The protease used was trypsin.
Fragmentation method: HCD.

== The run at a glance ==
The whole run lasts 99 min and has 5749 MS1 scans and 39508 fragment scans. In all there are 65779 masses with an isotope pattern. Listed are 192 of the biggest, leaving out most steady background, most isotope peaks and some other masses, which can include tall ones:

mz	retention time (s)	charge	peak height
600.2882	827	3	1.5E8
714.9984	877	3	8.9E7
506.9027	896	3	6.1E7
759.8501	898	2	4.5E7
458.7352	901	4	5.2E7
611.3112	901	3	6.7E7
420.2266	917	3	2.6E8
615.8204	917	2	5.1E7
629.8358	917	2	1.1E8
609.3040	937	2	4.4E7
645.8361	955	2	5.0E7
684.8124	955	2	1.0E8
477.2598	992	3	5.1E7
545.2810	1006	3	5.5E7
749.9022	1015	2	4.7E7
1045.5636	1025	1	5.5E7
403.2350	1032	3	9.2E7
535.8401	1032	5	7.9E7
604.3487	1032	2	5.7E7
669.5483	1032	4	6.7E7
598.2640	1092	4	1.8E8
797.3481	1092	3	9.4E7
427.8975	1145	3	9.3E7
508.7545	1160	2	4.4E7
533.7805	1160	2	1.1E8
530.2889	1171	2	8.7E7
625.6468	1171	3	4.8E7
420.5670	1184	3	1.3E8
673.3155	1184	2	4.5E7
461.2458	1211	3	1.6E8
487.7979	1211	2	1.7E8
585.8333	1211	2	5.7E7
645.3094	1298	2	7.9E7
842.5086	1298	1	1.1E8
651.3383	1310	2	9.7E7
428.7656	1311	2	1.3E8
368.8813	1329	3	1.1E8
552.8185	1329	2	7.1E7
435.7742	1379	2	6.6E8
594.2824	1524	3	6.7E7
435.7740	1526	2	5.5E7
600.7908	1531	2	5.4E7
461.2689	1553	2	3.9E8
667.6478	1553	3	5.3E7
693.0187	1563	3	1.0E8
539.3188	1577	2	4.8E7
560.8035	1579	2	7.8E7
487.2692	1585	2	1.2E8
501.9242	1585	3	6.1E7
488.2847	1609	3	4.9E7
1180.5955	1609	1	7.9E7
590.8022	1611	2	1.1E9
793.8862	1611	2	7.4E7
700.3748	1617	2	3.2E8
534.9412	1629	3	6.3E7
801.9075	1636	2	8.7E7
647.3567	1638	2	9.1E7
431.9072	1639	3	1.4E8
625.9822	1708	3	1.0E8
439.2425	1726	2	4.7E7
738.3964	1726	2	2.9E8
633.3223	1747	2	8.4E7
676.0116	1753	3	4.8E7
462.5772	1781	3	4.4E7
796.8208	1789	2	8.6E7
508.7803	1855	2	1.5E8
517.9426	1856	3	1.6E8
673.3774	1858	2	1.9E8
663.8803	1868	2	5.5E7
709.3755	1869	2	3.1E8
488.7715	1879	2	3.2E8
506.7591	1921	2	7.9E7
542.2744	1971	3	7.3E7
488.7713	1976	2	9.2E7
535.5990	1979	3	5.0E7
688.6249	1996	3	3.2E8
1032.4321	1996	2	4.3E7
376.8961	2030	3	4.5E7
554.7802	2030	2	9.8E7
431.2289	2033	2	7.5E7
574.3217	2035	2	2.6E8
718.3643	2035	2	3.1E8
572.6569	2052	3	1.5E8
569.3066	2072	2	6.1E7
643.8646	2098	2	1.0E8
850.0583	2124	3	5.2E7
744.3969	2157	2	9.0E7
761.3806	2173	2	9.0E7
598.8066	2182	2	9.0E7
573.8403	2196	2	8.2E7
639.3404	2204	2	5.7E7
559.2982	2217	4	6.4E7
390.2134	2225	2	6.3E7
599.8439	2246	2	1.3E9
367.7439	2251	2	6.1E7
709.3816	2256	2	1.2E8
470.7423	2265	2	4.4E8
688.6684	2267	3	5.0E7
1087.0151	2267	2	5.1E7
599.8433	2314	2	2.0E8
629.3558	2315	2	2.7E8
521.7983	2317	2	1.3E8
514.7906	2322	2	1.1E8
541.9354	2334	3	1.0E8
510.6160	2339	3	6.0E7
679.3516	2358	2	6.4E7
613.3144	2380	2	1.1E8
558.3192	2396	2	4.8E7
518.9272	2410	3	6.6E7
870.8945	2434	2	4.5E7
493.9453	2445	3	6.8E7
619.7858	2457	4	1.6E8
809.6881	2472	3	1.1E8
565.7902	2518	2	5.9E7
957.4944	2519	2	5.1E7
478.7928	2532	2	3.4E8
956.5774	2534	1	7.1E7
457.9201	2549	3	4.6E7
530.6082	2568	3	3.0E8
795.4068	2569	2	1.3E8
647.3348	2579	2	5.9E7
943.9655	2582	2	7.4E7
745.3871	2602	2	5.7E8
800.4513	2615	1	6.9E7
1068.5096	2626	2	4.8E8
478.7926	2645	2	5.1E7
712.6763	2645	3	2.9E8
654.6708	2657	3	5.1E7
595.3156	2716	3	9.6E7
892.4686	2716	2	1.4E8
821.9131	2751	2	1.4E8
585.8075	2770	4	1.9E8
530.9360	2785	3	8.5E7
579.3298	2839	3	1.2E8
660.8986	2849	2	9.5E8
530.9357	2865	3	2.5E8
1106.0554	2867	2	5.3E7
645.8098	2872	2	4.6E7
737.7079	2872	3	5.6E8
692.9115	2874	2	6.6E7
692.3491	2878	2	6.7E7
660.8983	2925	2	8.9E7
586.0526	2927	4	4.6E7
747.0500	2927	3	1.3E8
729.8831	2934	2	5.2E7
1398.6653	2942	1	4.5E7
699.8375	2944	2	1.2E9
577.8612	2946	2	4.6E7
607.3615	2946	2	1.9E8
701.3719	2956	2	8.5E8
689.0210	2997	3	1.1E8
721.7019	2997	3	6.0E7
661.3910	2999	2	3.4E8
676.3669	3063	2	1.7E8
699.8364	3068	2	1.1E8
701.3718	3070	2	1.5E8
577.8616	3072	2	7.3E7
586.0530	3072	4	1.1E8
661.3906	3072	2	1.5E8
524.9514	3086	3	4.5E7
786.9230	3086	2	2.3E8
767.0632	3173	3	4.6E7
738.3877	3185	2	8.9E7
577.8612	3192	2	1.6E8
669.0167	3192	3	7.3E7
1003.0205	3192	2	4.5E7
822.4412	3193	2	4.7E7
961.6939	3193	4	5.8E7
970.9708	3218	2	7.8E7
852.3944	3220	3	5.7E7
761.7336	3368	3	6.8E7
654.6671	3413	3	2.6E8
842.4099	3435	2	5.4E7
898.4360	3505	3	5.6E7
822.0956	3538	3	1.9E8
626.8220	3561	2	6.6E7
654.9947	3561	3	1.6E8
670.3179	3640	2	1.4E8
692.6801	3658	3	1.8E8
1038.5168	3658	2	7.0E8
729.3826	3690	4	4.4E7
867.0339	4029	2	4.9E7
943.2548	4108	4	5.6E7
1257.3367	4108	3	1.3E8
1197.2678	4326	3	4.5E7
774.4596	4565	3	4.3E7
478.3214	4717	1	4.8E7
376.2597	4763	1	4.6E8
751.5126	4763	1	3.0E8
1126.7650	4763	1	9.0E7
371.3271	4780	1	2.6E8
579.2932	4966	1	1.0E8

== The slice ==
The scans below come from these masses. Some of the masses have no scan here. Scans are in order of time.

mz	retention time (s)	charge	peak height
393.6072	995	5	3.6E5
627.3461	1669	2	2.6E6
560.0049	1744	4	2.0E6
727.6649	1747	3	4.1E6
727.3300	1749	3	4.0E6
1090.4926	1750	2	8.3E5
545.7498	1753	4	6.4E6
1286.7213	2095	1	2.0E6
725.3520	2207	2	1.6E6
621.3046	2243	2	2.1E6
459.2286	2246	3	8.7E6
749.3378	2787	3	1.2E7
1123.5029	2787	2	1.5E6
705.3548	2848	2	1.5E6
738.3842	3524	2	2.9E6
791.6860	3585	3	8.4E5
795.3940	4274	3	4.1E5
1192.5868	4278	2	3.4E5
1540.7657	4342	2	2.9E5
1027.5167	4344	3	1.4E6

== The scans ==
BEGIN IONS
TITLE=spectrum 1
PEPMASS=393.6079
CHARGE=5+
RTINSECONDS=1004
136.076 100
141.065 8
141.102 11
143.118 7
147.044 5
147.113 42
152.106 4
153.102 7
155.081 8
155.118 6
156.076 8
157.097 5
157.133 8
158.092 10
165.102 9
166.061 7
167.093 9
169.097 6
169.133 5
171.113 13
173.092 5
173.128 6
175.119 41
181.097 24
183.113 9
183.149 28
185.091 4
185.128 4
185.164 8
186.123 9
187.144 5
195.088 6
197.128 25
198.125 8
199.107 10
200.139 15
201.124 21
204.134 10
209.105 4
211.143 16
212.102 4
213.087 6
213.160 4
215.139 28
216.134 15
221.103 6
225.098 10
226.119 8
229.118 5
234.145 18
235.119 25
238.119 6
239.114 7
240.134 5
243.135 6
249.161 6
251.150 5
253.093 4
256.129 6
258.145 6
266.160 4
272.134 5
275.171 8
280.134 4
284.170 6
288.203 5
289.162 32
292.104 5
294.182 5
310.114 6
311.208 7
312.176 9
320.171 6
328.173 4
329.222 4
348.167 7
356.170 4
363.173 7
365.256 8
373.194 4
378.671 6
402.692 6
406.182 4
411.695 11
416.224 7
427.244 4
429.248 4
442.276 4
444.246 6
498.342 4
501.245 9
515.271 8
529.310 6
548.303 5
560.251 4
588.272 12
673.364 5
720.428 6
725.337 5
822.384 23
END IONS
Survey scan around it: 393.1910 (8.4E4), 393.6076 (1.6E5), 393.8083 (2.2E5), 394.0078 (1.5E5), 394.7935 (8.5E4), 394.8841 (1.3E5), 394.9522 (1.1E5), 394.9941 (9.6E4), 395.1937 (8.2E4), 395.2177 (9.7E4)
Peak labels: 136.076 [immonium Y] | 147.113 [y1] | 234.145 [y2] | 216.134 [b2] | 199.107 [b2-NH3] | 198.125 [b2-H2O] | 515.271 [y9²⁺] | 311.208 [b3-H2O] | 310.114 [int(GDH)] | 444.246 [b4] | 720.428 [y6] | 329.222 [b3] | 429.248 [y7²⁺]
Top candidate: SKLDSQIYGDHTSK[Carbamidomethyl]ISK, probability 65%

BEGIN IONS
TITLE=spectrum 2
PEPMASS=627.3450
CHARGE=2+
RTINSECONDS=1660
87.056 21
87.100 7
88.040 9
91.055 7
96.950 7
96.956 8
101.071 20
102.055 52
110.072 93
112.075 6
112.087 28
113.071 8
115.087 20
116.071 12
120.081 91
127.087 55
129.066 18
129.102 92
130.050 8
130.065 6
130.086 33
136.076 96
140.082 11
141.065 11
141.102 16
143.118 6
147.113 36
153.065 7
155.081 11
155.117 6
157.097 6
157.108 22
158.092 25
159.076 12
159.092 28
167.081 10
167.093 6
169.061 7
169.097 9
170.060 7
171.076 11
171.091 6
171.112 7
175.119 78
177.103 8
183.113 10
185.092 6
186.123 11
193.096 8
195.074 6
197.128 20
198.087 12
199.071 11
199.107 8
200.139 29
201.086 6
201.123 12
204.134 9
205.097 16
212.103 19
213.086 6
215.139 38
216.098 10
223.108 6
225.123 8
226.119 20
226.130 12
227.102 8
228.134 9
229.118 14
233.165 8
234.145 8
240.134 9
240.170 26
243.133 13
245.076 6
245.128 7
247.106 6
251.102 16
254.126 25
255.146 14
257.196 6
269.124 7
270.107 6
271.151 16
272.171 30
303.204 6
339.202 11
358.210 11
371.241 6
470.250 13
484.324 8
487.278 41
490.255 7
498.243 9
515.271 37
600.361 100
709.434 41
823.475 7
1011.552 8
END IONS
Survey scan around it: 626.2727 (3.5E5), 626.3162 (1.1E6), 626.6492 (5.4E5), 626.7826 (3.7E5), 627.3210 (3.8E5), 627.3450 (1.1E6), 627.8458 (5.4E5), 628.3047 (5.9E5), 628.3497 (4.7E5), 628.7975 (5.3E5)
Peak labels: 175.119 [y1] | 102.055 [a1] | 709.434 [y6] | 215.139 [a2] | 272.171 [y2] | 112.087 [immonium R-NH3] | 158.092 [y1-NH3] | 157.108 [y1-H2O] | 87.056 [immonium N] | 101.071 [immonium Q] | 255.146 [y2-NH3] | 243.133 [b2] | 484.324 [y4] | 1011.552 [y9] | 225.123 [b2-H2O] | 823.475 [y7] | 371.241 [y3]
Top candidate: ELSTNPQLVPR, probability 90%

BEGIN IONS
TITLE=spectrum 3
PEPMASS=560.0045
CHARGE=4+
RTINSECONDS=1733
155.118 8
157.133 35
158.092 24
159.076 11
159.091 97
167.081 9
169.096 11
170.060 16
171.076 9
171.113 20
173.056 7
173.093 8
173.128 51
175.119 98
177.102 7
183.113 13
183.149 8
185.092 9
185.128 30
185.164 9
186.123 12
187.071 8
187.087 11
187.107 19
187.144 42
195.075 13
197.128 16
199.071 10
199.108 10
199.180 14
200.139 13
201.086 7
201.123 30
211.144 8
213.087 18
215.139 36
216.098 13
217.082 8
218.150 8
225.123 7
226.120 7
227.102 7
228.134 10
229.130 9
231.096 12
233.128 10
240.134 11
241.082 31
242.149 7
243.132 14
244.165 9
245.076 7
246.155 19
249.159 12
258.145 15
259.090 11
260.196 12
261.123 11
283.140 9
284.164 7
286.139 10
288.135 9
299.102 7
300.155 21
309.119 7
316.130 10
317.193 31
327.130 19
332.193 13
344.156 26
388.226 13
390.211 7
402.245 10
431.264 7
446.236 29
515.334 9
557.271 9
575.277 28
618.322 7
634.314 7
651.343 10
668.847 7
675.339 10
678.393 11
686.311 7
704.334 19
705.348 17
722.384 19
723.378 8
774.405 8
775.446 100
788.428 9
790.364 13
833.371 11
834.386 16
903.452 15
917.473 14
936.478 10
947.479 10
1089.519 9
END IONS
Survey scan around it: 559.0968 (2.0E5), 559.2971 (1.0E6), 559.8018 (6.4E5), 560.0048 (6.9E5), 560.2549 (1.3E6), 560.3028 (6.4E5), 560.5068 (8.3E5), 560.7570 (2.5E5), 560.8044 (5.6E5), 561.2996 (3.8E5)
Peak labels: 175.119 [y1] | 159.091 [immonium W] | 317.193 [y3] | 446.236 [y4] | 575.277 [y5] | 158.092 [y1-NH3] | 246.155 [y2] | 833.371 [y7] | 557.271 [y5-H2O] | 229.130 [y2-NH3] | 1089.519 [b8] | 774.405 [b6] | 686.311 [y6-H2O]
Top candidate: K[Carbamidomethyl]KETTEWEWEEEEEAAR, probability 40%; [Carbamidomethyl]-KKETTEWEWEEEEEAAR, probability 40%; KK[Carbamidomethyl]ETTEWEWEEEEEAAR, probability 5%
The fragments leave the site open.

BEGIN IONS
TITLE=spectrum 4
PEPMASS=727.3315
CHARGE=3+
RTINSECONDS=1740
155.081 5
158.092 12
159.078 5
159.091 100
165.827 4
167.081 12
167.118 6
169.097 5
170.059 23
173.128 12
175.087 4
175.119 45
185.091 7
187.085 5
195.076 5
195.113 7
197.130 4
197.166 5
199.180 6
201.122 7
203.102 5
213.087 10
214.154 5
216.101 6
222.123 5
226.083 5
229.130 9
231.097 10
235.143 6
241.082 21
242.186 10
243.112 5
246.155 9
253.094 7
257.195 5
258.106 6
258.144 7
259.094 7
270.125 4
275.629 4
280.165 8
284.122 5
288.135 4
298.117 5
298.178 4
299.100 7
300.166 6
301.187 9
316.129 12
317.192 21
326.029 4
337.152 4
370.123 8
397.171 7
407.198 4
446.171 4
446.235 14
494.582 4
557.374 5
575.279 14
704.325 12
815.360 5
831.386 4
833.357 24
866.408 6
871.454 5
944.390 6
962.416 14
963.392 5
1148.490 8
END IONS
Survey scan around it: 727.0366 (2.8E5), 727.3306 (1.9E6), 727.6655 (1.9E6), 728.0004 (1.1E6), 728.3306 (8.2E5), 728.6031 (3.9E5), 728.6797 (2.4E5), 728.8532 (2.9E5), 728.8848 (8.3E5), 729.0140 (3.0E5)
Peak labels: 159.091 [immonium W] | 175.119 [y1] | 833.357 [y7] | 317.192 [y3] | 241.082 [int(EE-H2O)] | 446.235 [y4] | 962.416 [y8] | 575.279 [y5] | 316.129 [int(EW)] | 704.325 [y6] | 158.092 [y1-NH3] | 231.097 [int(ET)] | 213.087 [int(ET-H2O)] | 246.155 [y2] | 229.130 [y2-NH3] | 1148.490 [y9] | 259.094 [int(EE)] | 258.144 [int(KE)] | 185.091 [int(TT-H2O)] | 235.143 [b4-H2O²⁺] | 944.390 [y8-H2O] | 300.166 [y3-NH3] | 257.195 [b2] | 298.117 [int(EW-H2O)] | 815.360 [y7-H2O] | 203.102 [int(TT)] | 288.135 [int(EW-CO)]
Top candidate: KKETTEWEWEEEEEAAR, probability 99%

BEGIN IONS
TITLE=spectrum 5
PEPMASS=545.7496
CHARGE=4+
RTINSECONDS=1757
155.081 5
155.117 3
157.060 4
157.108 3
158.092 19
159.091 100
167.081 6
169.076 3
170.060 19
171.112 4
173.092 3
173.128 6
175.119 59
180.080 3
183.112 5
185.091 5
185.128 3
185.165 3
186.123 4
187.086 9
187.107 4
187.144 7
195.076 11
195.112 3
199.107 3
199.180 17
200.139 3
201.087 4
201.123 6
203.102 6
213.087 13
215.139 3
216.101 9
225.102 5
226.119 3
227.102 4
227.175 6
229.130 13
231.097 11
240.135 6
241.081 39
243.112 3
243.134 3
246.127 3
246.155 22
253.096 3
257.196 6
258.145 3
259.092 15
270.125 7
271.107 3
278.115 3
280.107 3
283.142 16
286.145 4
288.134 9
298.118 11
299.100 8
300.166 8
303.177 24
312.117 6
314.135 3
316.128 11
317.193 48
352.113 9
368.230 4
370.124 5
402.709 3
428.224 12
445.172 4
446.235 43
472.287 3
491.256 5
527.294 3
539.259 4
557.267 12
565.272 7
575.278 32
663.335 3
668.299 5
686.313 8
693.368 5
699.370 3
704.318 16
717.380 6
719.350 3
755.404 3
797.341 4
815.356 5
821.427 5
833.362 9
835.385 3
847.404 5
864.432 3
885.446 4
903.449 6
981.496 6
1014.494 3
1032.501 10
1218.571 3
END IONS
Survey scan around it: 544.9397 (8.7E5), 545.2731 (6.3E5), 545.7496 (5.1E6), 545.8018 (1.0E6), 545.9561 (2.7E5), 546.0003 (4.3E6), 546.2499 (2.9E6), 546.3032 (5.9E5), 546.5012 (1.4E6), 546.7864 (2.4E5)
The same neutral mass as scan 4, at another charge and at about the same time. Shared peaks include scan 4's b2, y1, y2, y3, y4, y5, y6 and y7.
Peak labels: 159.091 [immonium W] | 175.119 [y1] | 317.193 [y3] | 446.235 [y4] | 241.081 [int(EE-H2O)] | 575.278 [y5] | 246.155 [y2] | 158.092 [y1-NH3] | 704.318 [y6] | 259.092 [int(EE)] | 213.087 [int(ET-H2O)] | 229.130 [y2-NH3] | 428.224 [y4-H2O] | 557.267 [y5-H2O] | 231.097 [int(ET)] | 316.128 [int(EW)] | 298.118 [int(EW-H2O)] | 1032.501 [b8] | 288.134 [int(EW-CO)] | 833.362 [y7] | 686.313 [y6-H2O] | 300.166 [y3-NH3] | 717.380 [b6] | 903.449 [b7] | 257.196 [b2] | 240.135 [int(KE-H2O)] | 203.102 [int(TT)] | 815.356 [y7-H2O] | 185.091 [int(TT-H2O)] | 368.230 [b3-H2O] | 885.446 [b7-H2O] | 445.172 [int(EWE)] | 201.087 [int(EA)] | 1218.571 [b9] | 1014.494 [b8-H2O] | 173.092 [int(EA-CO)] | 258.145 [int(KE)] | 699.370 [b6-H2O] | 157.108 [y1-H2O]
Top candidate: KKETTEWEWEEEEEAAR, probability 99%

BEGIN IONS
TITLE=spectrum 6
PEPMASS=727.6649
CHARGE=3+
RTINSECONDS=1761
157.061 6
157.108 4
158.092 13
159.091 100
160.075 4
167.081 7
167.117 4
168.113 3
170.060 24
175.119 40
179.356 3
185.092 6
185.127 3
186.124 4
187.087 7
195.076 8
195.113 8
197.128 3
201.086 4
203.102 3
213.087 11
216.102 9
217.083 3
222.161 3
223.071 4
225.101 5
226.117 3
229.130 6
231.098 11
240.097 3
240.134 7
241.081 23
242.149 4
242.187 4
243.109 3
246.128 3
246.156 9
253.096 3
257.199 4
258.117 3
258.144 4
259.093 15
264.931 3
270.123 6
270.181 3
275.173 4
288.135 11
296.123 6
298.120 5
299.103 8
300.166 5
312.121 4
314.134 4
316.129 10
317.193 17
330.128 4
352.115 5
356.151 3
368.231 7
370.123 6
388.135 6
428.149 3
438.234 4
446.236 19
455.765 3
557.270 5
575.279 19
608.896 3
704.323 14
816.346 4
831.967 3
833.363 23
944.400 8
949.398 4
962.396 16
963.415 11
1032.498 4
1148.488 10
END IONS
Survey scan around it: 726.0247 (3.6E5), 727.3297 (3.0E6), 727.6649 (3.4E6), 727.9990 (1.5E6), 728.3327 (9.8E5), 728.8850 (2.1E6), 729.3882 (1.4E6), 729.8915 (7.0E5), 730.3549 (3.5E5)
Peak labels: 159.091 [immonium W] | 175.119 [y1] | 833.363 [y7] | 241.081 [int(EE-H2O)] | 575.279 [y5] | 446.236 [y4] | 317.193 [y3] | 259.093 [int(EE)] | 704.323 [y6] | 158.092 [y1-NH3] | 231.098 [int(ET)] | 213.087 [int(ET-H2O)] | 288.135 [int(EW-CO)] | 1148.488 [y9] | 316.129 [int(EW)] | 246.156 [y2] | 944.400 [y8-H2O] | 240.134 [int(KE-H2O)] | 368.231 [b3-H2O] | 185.092 [int(TT-H2O)] | 370.123 [int(EEE-H2O)] | 229.130 [y2-NH3] | 388.135 [int(EEE)] | 300.166 [y3-NH3] | 298.120 [int(EW-H2O)] | 557.270 [y5-H2O] | 1032.498 [b8] | 258.144 [int(KE)] | 330.128 [int(EEA)] | 312.121 [int(EEA-H2O)] | 201.086 [int(EA)] | 157.108 [y1-H2O] | 257.199 [b2] | 203.102 [int(TT)]
Top candidate: KKETTEWEWEEEEEAAR selected as M+1, probability 99%

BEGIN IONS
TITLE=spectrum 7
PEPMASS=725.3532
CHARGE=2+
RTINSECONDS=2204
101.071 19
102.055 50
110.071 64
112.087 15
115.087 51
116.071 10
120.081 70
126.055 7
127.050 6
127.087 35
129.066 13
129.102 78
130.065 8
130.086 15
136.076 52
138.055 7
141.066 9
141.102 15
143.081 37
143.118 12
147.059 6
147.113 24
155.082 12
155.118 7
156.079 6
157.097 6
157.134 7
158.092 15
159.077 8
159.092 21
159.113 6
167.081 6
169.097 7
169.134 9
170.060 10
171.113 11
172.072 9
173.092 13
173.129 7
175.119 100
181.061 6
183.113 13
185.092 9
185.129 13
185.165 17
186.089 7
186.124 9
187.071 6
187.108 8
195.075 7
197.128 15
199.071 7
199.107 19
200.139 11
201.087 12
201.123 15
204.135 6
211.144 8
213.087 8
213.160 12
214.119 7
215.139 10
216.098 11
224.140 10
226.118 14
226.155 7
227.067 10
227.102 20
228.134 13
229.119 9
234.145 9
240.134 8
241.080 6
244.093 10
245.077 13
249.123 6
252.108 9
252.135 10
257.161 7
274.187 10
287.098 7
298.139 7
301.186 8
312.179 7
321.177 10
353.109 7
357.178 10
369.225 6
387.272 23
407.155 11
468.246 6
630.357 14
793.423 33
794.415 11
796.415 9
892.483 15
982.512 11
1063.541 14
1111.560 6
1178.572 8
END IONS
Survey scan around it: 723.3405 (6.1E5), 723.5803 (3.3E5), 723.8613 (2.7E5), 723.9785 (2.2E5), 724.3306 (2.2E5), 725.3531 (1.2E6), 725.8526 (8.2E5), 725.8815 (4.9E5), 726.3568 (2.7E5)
Peak labels: 175.119 [y1] | 136.076 [immonium Y] | 115.087 [a2] | 102.055 [immonium E] | 143.081 [b2] | 793.423 [y6] | 387.272 [y3] | 101.071 [immonium Q] | 158.092 [y1-NH3] | 892.483 [y7] | 112.087 [immonium R-NH3] | 630.357 [y5] | 407.155 [int(YQD)] | 357.178 [int(QDL)] | 274.187 [y2] | 1178.572 [y10] | 257.161 [y2-NH3] | 287.098 [int(DGN)]
Top candidate: AAEDGNVYQDLVR, probability 99%

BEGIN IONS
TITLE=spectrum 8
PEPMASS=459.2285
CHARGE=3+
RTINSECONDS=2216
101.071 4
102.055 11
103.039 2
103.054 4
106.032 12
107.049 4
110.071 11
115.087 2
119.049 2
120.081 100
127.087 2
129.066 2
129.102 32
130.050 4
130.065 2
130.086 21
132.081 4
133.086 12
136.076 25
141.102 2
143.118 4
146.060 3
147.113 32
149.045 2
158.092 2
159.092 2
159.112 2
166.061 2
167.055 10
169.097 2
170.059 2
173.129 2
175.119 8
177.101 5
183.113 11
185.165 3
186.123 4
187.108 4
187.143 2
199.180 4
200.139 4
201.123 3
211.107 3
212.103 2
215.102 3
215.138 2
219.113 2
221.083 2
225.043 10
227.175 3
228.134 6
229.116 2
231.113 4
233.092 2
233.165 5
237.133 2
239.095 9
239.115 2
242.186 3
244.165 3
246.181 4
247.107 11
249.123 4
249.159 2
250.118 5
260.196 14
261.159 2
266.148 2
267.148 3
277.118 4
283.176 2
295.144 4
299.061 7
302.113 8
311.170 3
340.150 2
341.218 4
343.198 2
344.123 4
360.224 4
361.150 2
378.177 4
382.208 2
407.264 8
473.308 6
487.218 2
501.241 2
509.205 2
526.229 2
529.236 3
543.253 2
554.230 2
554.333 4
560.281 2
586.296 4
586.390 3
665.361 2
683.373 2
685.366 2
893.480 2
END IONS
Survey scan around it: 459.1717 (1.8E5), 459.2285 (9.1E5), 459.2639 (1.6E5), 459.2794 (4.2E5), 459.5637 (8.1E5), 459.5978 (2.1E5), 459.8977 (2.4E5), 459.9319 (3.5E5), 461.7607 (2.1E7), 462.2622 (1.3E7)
Peak labels: 147.113 [y1] | 129.102 [y1-H2O] | 130.086 [y1-NH3] | 102.055 [immonium E] | 228.134 [b2] | 200.139 [a2] | 586.296 [y5] | 101.071 [immonium Q] | 341.218 [y3] | 244.165 [y2] | 211.107 [b2-NH3] | 340.150 [b3-NH3]
Top candidate: VQEKSSMMNPPK, probability 65%

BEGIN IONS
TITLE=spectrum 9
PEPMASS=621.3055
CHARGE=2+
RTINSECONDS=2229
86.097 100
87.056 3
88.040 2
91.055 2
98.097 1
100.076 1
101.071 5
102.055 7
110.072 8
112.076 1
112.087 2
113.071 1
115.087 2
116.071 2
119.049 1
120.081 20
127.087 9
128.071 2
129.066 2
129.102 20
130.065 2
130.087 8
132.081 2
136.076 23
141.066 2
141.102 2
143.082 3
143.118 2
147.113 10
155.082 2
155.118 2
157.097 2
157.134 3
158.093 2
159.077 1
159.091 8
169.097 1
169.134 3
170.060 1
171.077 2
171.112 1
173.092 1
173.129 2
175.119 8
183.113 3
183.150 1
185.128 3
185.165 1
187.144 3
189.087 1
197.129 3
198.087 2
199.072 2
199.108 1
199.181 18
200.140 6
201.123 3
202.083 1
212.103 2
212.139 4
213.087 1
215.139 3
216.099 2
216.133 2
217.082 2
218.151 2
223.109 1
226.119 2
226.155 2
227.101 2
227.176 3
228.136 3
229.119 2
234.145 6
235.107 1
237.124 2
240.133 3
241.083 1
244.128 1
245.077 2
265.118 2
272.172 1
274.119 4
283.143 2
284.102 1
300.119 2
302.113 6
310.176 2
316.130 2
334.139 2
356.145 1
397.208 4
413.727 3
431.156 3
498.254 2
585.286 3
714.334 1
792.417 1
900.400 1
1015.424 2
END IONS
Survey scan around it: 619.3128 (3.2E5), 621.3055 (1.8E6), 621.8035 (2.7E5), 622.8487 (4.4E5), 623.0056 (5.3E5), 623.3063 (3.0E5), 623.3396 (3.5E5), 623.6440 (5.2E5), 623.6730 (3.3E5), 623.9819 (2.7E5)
Peak labels: 86.097 [immonium L/I] | 136.076 [immonium Y] | 129.102 [y1-H2O] | 199.181 [a2] | 147.113 [y1] | 159.091 [immonium W] | 130.087 [y1-NH3] | 102.055 [immonium E] | 234.145 [y2] | 302.113 [int(DW)] | 274.119 [int(DW-CO)] | 397.208 [y3] | 585.286 [y5] | 227.176 [b2] | 431.156 [int(DWE)] | 201.123 [int(ID-CO)] | 199.072 [int(ES-H2O)] | 88.040 [immonium D] | 171.077 [int(ST-H2O)] | 216.133 [y2-H2O] | 498.254 [y4] | 229.119 [int(ID)] | 217.082 [int(ES)] | 1015.424 [y8] | 237.124 [int(TY-CO)] | 265.118 [int(TY)] | 316.130 [int(WE)] | 714.334 [y6] | 189.087 [int(ST)] | 900.400 [y7]
Top candidate: IIDWESTYSK, probability 99%

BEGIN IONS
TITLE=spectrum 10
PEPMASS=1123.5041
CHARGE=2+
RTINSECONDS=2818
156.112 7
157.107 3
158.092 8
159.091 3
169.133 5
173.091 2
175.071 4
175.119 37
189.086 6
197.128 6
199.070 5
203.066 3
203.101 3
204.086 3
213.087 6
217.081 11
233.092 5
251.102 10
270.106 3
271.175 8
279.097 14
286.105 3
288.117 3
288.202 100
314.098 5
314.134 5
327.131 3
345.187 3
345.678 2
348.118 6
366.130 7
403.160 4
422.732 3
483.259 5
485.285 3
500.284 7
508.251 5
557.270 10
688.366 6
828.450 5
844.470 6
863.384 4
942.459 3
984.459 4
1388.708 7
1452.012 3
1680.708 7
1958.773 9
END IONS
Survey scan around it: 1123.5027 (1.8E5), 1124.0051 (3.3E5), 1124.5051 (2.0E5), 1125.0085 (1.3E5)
Peak labels: 288.202 [y2] | 175.119 [y1] | 279.097 [b2] | 217.081 [int(SE)] | 251.102 [a2] | 271.175 [y2-NH3] | 158.092 [y1-NH3] | 500.284 [y4] | 366.130 [b3] | 348.118 [b3-H2O] | 844.470 [y7] | 189.086 [int(ST)] | 213.087 [int(PD)] | 199.070 [int(SE-H2O)] | 483.259 [y4-NH3] | 175.071 [int(DS-CO)] | 403.160 [int(TWD)] | 984.459 [y17²⁺] | 345.187 [int(STR)] | 159.091 [immonium W] | 288.117 [int(SEA)] | 270.106 [int(SEA-H2O)] | 942.459 [y8-NH3] | 203.066 [int(DS)] | 157.107 [y1-H2O]
Top candidate: YDSEAGFTETWDSTRPDLR, probability 90%

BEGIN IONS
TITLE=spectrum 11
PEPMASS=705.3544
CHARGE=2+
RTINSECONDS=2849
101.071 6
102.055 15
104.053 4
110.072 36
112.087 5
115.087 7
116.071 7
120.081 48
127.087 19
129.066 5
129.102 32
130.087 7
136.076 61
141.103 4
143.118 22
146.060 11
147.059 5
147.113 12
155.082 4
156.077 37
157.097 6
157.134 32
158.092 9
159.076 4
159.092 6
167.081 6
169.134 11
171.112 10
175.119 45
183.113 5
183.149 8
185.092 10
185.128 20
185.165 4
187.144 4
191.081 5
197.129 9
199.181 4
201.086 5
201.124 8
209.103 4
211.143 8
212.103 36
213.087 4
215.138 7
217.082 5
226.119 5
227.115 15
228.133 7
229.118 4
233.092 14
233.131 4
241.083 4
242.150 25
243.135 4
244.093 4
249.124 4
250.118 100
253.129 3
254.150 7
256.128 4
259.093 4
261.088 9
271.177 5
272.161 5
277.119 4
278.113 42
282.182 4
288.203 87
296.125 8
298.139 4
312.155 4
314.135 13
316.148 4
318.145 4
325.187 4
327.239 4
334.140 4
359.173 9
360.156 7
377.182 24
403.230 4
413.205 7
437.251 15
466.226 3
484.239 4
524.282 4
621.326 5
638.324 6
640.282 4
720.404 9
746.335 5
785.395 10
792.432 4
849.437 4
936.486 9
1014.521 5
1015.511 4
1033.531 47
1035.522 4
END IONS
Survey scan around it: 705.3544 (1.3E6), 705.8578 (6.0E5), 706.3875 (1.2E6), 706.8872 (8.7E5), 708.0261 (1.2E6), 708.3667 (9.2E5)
Peak labels: 250.118 [a2] | 288.203 [y2] | 136.076 [immonium Y] | 120.081 [immonium F] | 1033.531 [y9] | 175.119 [y1] | 278.113 [b2] | 377.182 [b3] | 143.118 [int(VA-CO)] | 102.055 [immonium E] | 314.135 [int(PSE)] | 169.134 [int(VP-CO)] | 185.092 [int(PS)] | 171.112 [int(VA)] | 197.129 [int(VP)] | 261.088 [b2-NH3] | 720.404 [y6] | 359.173 [b3-H2O] | 936.486 [y8] | 158.092 [y1-NH3] | 201.124 [int(EV-CO)] | 296.125 [int(PSE-H2O)] | 413.205 [int(VPSE)] | 360.156 [b3-NH3] | 157.097 [int(PS-CO)] | 167.081 [int(PS-H2O)] | 271.177 [y2-NH3] | 217.082 [int(SE)] | 112.087 [immonium R-NH3] | 484.239 [int(PSEVA)] | 403.230 [y3] | 298.139 [int(SEV-H2O)] | 334.140 [int(AFD)] | 229.118 [int(EV)] | 316.148 [int(SEV)] | 1015.511 [y9-H2O]
Top candidate: NYVPSEVAFDIR, probability 99%

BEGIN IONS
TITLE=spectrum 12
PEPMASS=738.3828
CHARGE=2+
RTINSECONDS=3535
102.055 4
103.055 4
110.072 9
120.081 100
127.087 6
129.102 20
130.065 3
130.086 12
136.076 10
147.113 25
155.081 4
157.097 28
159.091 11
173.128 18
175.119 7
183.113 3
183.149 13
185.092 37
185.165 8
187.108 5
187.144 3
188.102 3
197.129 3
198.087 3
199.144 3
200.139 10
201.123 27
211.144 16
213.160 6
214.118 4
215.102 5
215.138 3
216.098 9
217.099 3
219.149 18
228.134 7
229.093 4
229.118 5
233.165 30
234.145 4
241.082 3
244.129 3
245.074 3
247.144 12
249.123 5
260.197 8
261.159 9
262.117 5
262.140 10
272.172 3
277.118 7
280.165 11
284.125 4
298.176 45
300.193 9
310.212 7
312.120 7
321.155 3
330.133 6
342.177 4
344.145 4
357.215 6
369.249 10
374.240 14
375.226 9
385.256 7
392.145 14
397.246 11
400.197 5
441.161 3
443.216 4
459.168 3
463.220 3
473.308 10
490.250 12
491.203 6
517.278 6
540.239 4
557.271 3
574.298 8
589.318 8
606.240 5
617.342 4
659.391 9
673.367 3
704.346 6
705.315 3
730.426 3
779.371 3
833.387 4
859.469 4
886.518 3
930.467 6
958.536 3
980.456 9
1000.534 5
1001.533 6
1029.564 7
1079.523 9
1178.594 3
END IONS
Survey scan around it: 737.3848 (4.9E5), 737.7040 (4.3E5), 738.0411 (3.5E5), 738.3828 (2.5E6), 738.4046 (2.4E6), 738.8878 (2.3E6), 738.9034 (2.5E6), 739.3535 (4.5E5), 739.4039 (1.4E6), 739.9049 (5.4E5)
Peak labels: 120.081 [immonium F] | 298.176 [b3] | 185.092 [b2] | 157.097 [a2] | 147.113 [y1] | 129.102 [y1-H2O] | 392.145 [int(FED)] | 490.250 [y4] | 130.086 [y1-NH3] | 280.165 [b3-H2O] | 397.246 [b4] | 262.140 [y2] | 369.249 [a4] | 1079.523 [y9] | 375.226 [y3] | 980.456 [y8] | 589.318 [y5] | 310.212 [int(PLV)] | 357.215 [y3-H2O] | 704.346 [y6] | 102.055 [immonium E] | 443.216 [int(DVDL)] | 833.387 [y7] | 344.145 [int(EDV)] | 1178.594 [y10] | 459.168 [int(EDVD)] | 244.129 [y2-H2O]
Top candidate: SPLVVFEDVDLDK, probability 95%
Probably mixed in: IFNTNNLWVNLK (2+), giving 260.197 [y2] | 261.159 [b2] | 374.240 [y3] | 473.308 [y4] | 659.391 [y5] | 886.518 [y7]

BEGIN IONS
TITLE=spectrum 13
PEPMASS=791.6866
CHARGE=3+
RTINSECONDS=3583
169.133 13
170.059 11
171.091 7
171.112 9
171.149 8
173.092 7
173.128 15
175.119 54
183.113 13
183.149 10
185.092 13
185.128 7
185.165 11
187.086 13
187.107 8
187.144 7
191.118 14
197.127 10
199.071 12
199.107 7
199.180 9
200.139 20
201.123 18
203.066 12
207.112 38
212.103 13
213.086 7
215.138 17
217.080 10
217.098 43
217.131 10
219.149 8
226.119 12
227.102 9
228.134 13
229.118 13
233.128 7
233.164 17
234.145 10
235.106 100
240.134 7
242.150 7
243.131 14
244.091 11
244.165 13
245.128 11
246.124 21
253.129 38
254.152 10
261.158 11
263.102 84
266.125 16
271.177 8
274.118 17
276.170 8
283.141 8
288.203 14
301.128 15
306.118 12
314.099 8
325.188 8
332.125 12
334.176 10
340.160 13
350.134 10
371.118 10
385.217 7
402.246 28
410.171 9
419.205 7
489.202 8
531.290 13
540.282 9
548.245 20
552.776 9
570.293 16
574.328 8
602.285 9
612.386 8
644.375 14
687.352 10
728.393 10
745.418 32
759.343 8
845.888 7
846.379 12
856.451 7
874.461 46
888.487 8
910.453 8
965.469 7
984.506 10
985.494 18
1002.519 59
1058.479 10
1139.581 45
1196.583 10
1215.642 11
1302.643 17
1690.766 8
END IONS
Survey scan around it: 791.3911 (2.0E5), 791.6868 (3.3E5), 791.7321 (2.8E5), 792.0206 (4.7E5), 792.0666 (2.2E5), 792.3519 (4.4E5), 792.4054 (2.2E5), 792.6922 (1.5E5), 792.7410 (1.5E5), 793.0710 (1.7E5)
Peak labels: 235.106 [a2] | 263.102 [b2] | 1002.519 [y8] | 175.119 [y1] | 874.461 [y7] | 1139.581 [y9] | 745.418 [y6] | 402.246 [y3] | 985.494 [y8-NH3] | 1302.643 [y10] | 570.293 [y9²⁺] | 288.203 [y2] | 644.375 [y5] | 531.290 [y4] | 332.125 [int(DFS-H2O)] | 728.393 [y6-NH3] | 350.134 [int(DFS)] | 984.506 [y8-H2O] | 410.171 [b3] | 1690.766 [y14] | 271.177 [y2-NH3] | 856.451 [y7-H2O] | 385.217 [y3-NH3] | 845.888 [y14²⁺]
Top candidate: FDFSWGDSEYHQETLENLR, probability 99%

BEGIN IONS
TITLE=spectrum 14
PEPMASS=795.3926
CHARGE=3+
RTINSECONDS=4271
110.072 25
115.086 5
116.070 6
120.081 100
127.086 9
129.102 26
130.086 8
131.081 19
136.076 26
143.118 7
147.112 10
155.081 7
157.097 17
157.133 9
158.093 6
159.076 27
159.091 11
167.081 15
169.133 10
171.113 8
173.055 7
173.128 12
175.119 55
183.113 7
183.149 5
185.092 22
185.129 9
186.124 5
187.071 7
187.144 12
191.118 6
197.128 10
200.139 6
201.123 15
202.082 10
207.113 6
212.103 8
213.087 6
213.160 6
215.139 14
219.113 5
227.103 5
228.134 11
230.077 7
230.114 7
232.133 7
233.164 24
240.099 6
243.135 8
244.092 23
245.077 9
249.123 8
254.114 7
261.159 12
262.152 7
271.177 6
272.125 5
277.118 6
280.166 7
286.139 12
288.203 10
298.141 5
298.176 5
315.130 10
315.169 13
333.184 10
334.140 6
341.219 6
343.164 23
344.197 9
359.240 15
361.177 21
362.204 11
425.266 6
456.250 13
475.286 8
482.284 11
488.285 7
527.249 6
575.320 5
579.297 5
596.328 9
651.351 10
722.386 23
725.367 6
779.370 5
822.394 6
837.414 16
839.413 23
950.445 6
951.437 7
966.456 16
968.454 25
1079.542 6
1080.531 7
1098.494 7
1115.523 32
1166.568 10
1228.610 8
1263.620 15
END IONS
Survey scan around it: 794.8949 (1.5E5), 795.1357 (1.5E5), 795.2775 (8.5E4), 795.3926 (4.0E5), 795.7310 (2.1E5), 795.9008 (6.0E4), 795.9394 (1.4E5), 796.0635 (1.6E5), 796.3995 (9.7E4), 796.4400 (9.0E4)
Peak labels: 120.081 [immonium F] | 175.119 [y1] | 159.076 [b2] | 136.076 [immonium Y] | 722.386 [y6] | 131.081 [a2] | 837.414 [y7] | 966.456 [y8] | 1263.620 [y11] | 359.240 [y3] | 315.169 [int(SNL)] | 651.351 [y5] | 288.203 [y2] | 1166.568 [y10] | 212.103 [b3-H2O] | 488.285 [y4] | 254.114 [int(SPS-H2O)] | 280.166 [int(ISP-H2O)] | 230.114 [b3] | 158.093 [y1-NH3] | 527.249 [b6-NH3] | 1079.542 [y9] | 271.177 [y2-NH3] | 298.176 [int(ISP)] | 272.125 [int(SPS)]
Top candidate: SAASNLFTEISPSLEDAYEALR, probability 99%

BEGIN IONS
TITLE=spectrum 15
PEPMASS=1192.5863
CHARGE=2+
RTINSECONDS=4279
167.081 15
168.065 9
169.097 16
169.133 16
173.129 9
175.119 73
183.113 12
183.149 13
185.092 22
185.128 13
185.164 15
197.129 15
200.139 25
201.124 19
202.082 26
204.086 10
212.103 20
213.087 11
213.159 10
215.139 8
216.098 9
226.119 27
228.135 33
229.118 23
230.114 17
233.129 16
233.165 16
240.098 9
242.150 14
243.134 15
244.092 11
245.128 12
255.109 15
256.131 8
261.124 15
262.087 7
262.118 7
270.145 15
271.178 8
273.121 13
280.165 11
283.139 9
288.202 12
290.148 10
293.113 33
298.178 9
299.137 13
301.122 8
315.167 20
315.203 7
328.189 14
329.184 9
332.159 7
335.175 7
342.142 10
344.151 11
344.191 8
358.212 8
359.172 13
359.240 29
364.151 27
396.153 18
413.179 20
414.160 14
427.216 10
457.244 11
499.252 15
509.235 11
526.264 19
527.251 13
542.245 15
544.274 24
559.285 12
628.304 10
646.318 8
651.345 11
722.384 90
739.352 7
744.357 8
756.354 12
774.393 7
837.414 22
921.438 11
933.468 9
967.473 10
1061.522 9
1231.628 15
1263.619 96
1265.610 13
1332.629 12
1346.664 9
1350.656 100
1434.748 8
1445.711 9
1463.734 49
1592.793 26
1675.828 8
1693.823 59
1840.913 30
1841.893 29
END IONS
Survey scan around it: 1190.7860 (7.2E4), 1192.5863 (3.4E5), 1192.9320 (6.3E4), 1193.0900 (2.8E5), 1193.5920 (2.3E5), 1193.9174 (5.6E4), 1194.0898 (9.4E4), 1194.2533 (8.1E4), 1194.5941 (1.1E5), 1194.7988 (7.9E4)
Same neutral mass as scan 14, in a different charge state and at about the same time. Recurring here: scan 14's b3, y1, y2, y3, y5, y6, y7 and y11.
Peak labels: 1350.656 [y12] | 1263.619 [y11] | 722.384 [y6] | 175.119 [y1] | 1693.823 [y15] | 1463.734 [y13] | 228.135 [int(NL)] | 293.113 [int(YE)] | 1840.913 [y16] | 359.240 [y3] | 364.151 [int(AYE)] | 202.082 [int(SN)] | 1592.793 [y14] | 200.139 [int(NL-CO)] | 544.274 [b6] | 837.414 [y7] | 185.092 [int(SP)] | 315.167 [int(SNL)] | 413.179 [b5-H2O] | 212.103 [b3-H2O] | 526.264 [b6-H2O] | 201.124 [int(IS)] | 230.114 [b3] | 167.081 [int(SP-H2O)] | 255.109 [int(ASN-H2O)] | 243.134 [int(EI)] | 542.245 [int(PSLED)] | 414.160 [b5-NH3] | 299.137 [b4-H2O] | 527.251 [b6-NH3] | 185.128 [int(AL)] | 273.121 [int(ASN)] | 183.113 [int(IS-H2O)] | 1332.629 [y12-H2O] | 288.202 [y2] | 921.438 [b9] | 280.165 [int(ISP-H2O)] | 651.345 [y5] | 427.216 [int(EISP)] | 298.178 [int(ISP)] | 173.129 [int(IS-CO)] | 1061.522 [y9-H2O] | 1445.711 [y13-H2O] | 1675.828 [y15-H2O] | 215.139 [int(EI-CO)] | 271.178 [y2-NH3] | 774.393 [b8-H2O]
Top candidate: SAASNLFTEISPSLEDAYEALR, probability 99%

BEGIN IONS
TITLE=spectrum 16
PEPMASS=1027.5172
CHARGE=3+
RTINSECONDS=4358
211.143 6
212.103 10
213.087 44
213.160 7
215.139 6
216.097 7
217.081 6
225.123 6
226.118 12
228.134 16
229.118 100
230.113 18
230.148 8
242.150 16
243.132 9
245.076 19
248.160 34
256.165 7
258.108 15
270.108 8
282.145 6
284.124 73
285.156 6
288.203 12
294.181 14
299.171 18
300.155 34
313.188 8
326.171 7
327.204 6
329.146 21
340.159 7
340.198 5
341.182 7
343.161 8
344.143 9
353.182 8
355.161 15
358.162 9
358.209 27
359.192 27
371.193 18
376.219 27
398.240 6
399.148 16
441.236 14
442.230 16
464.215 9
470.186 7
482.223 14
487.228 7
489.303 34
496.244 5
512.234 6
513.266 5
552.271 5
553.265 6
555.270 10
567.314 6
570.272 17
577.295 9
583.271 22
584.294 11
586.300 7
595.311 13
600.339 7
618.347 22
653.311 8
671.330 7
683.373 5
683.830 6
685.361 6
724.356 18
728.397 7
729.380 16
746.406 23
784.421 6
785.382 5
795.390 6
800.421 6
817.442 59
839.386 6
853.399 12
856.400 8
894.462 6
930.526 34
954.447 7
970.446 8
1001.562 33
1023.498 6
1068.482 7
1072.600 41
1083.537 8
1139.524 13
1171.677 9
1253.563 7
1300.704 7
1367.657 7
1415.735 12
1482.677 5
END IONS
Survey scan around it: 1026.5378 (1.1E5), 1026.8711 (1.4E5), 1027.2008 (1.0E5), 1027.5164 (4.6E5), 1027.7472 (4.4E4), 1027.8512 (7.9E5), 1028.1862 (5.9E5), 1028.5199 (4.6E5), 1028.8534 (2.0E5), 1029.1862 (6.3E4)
Peak labels: 229.118 [b2] | 284.124 [int(APD)] | 817.442 [y7] | 213.087 [int(PD)] | 1072.600 [y10] | 300.155 [b3] | 248.160 [y2] | 489.303 [y4] | 930.526 [y8] | 1001.562 [y9] | 376.219 [y3] | 358.209 [y3-H2O] | 359.192 [y3-NH3] | 746.406 [y6] | 618.347 [y5] | 583.271 [b6] | 329.146 [int(AQE)] | 245.076 [int(DE)] | 230.113 [int(QT)] | 299.171 [int(ANL)] | 371.193 [int(QEL)] | 442.230 [int(LAQE)] | 242.150 [int(LQ)] | 228.134 [int(NL)] | 729.380 [y6-NH3] | 258.108 [int(QE)] | 355.161 [int(APDA)] | 482.223 [int(PDAPT)] | 441.236 [int(PTLE)] | 595.311 [int(PDAPTL)] | 1415.735 [y13] | 212.103 [int(QT-H2O)] | 243.132 [int(LE)] | 1171.677 [y11] | 344.143 [int(DEV)] | 358.162 [int(LDE)] | 343.161 [int(NLD)] | 313.188 [int(LAQ)] | 353.182 [int(QEL-H2O)] | 230.148 [y2-H2O] | 216.097 [int(TN)] | 600.339 [y5-H2O] | 728.397 [y6-H2O] | 256.165 [int(AAL)] | 1300.704 [y12] | 225.123 [int(LE-H2O)] | 512.234 [b5] | 217.081 [int(DE-CO)] | 800.421 [y7-NH3] | 282.145 [b3-H2O] | 327.204 [int(AALA)] | 215.139 [int(TL)] | 1023.498 [b10] | 894.462 [b9]
Top candidate: DIAPDAPTLEETNANLDEVAALAQELQTK, probability 99%

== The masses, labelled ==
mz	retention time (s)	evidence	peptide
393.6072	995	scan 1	SKLDSQIYGDHTSK[Carbamidomethyl]ISK (uncertain)
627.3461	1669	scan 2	ELSTNPQLVPR
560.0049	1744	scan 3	K[Carbamidomethyl]KETTEWEWEEEEEAAR (site uncertain)
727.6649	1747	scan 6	KKETTEWEWEEEEEAAR selected as M+1
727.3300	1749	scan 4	KKETTEWEWEEEEEAAR
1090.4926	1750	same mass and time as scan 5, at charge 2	KKETTEWEWEEEEEAAR
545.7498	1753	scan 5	KKETTEWEWEEEEEAAR
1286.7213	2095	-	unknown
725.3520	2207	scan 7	AAEDGNVYQDLVR
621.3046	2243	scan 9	IIDWESTYSK
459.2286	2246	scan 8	VQEKSSMMNPPK (uncertain)
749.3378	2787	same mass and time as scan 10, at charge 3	YDSEAGFTETWDSTRPDLR
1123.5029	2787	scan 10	YDSEAGFTETWDSTRPDLR
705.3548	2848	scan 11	NYVPSEVAFDIR
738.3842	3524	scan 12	SPLVVFEDVDLDK
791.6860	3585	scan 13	FDFSWGDSEYHQETLENLR
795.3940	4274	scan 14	SAASNLFTEISPSLEDAYEALR
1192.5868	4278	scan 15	SAASNLFTEISPSLEDAYEALR
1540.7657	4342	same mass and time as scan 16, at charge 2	DIAPDAPTLEETNANLDEVAALAQELQTK
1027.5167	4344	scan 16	DIAPDAPTLEETNANLDEVAALAQELQTK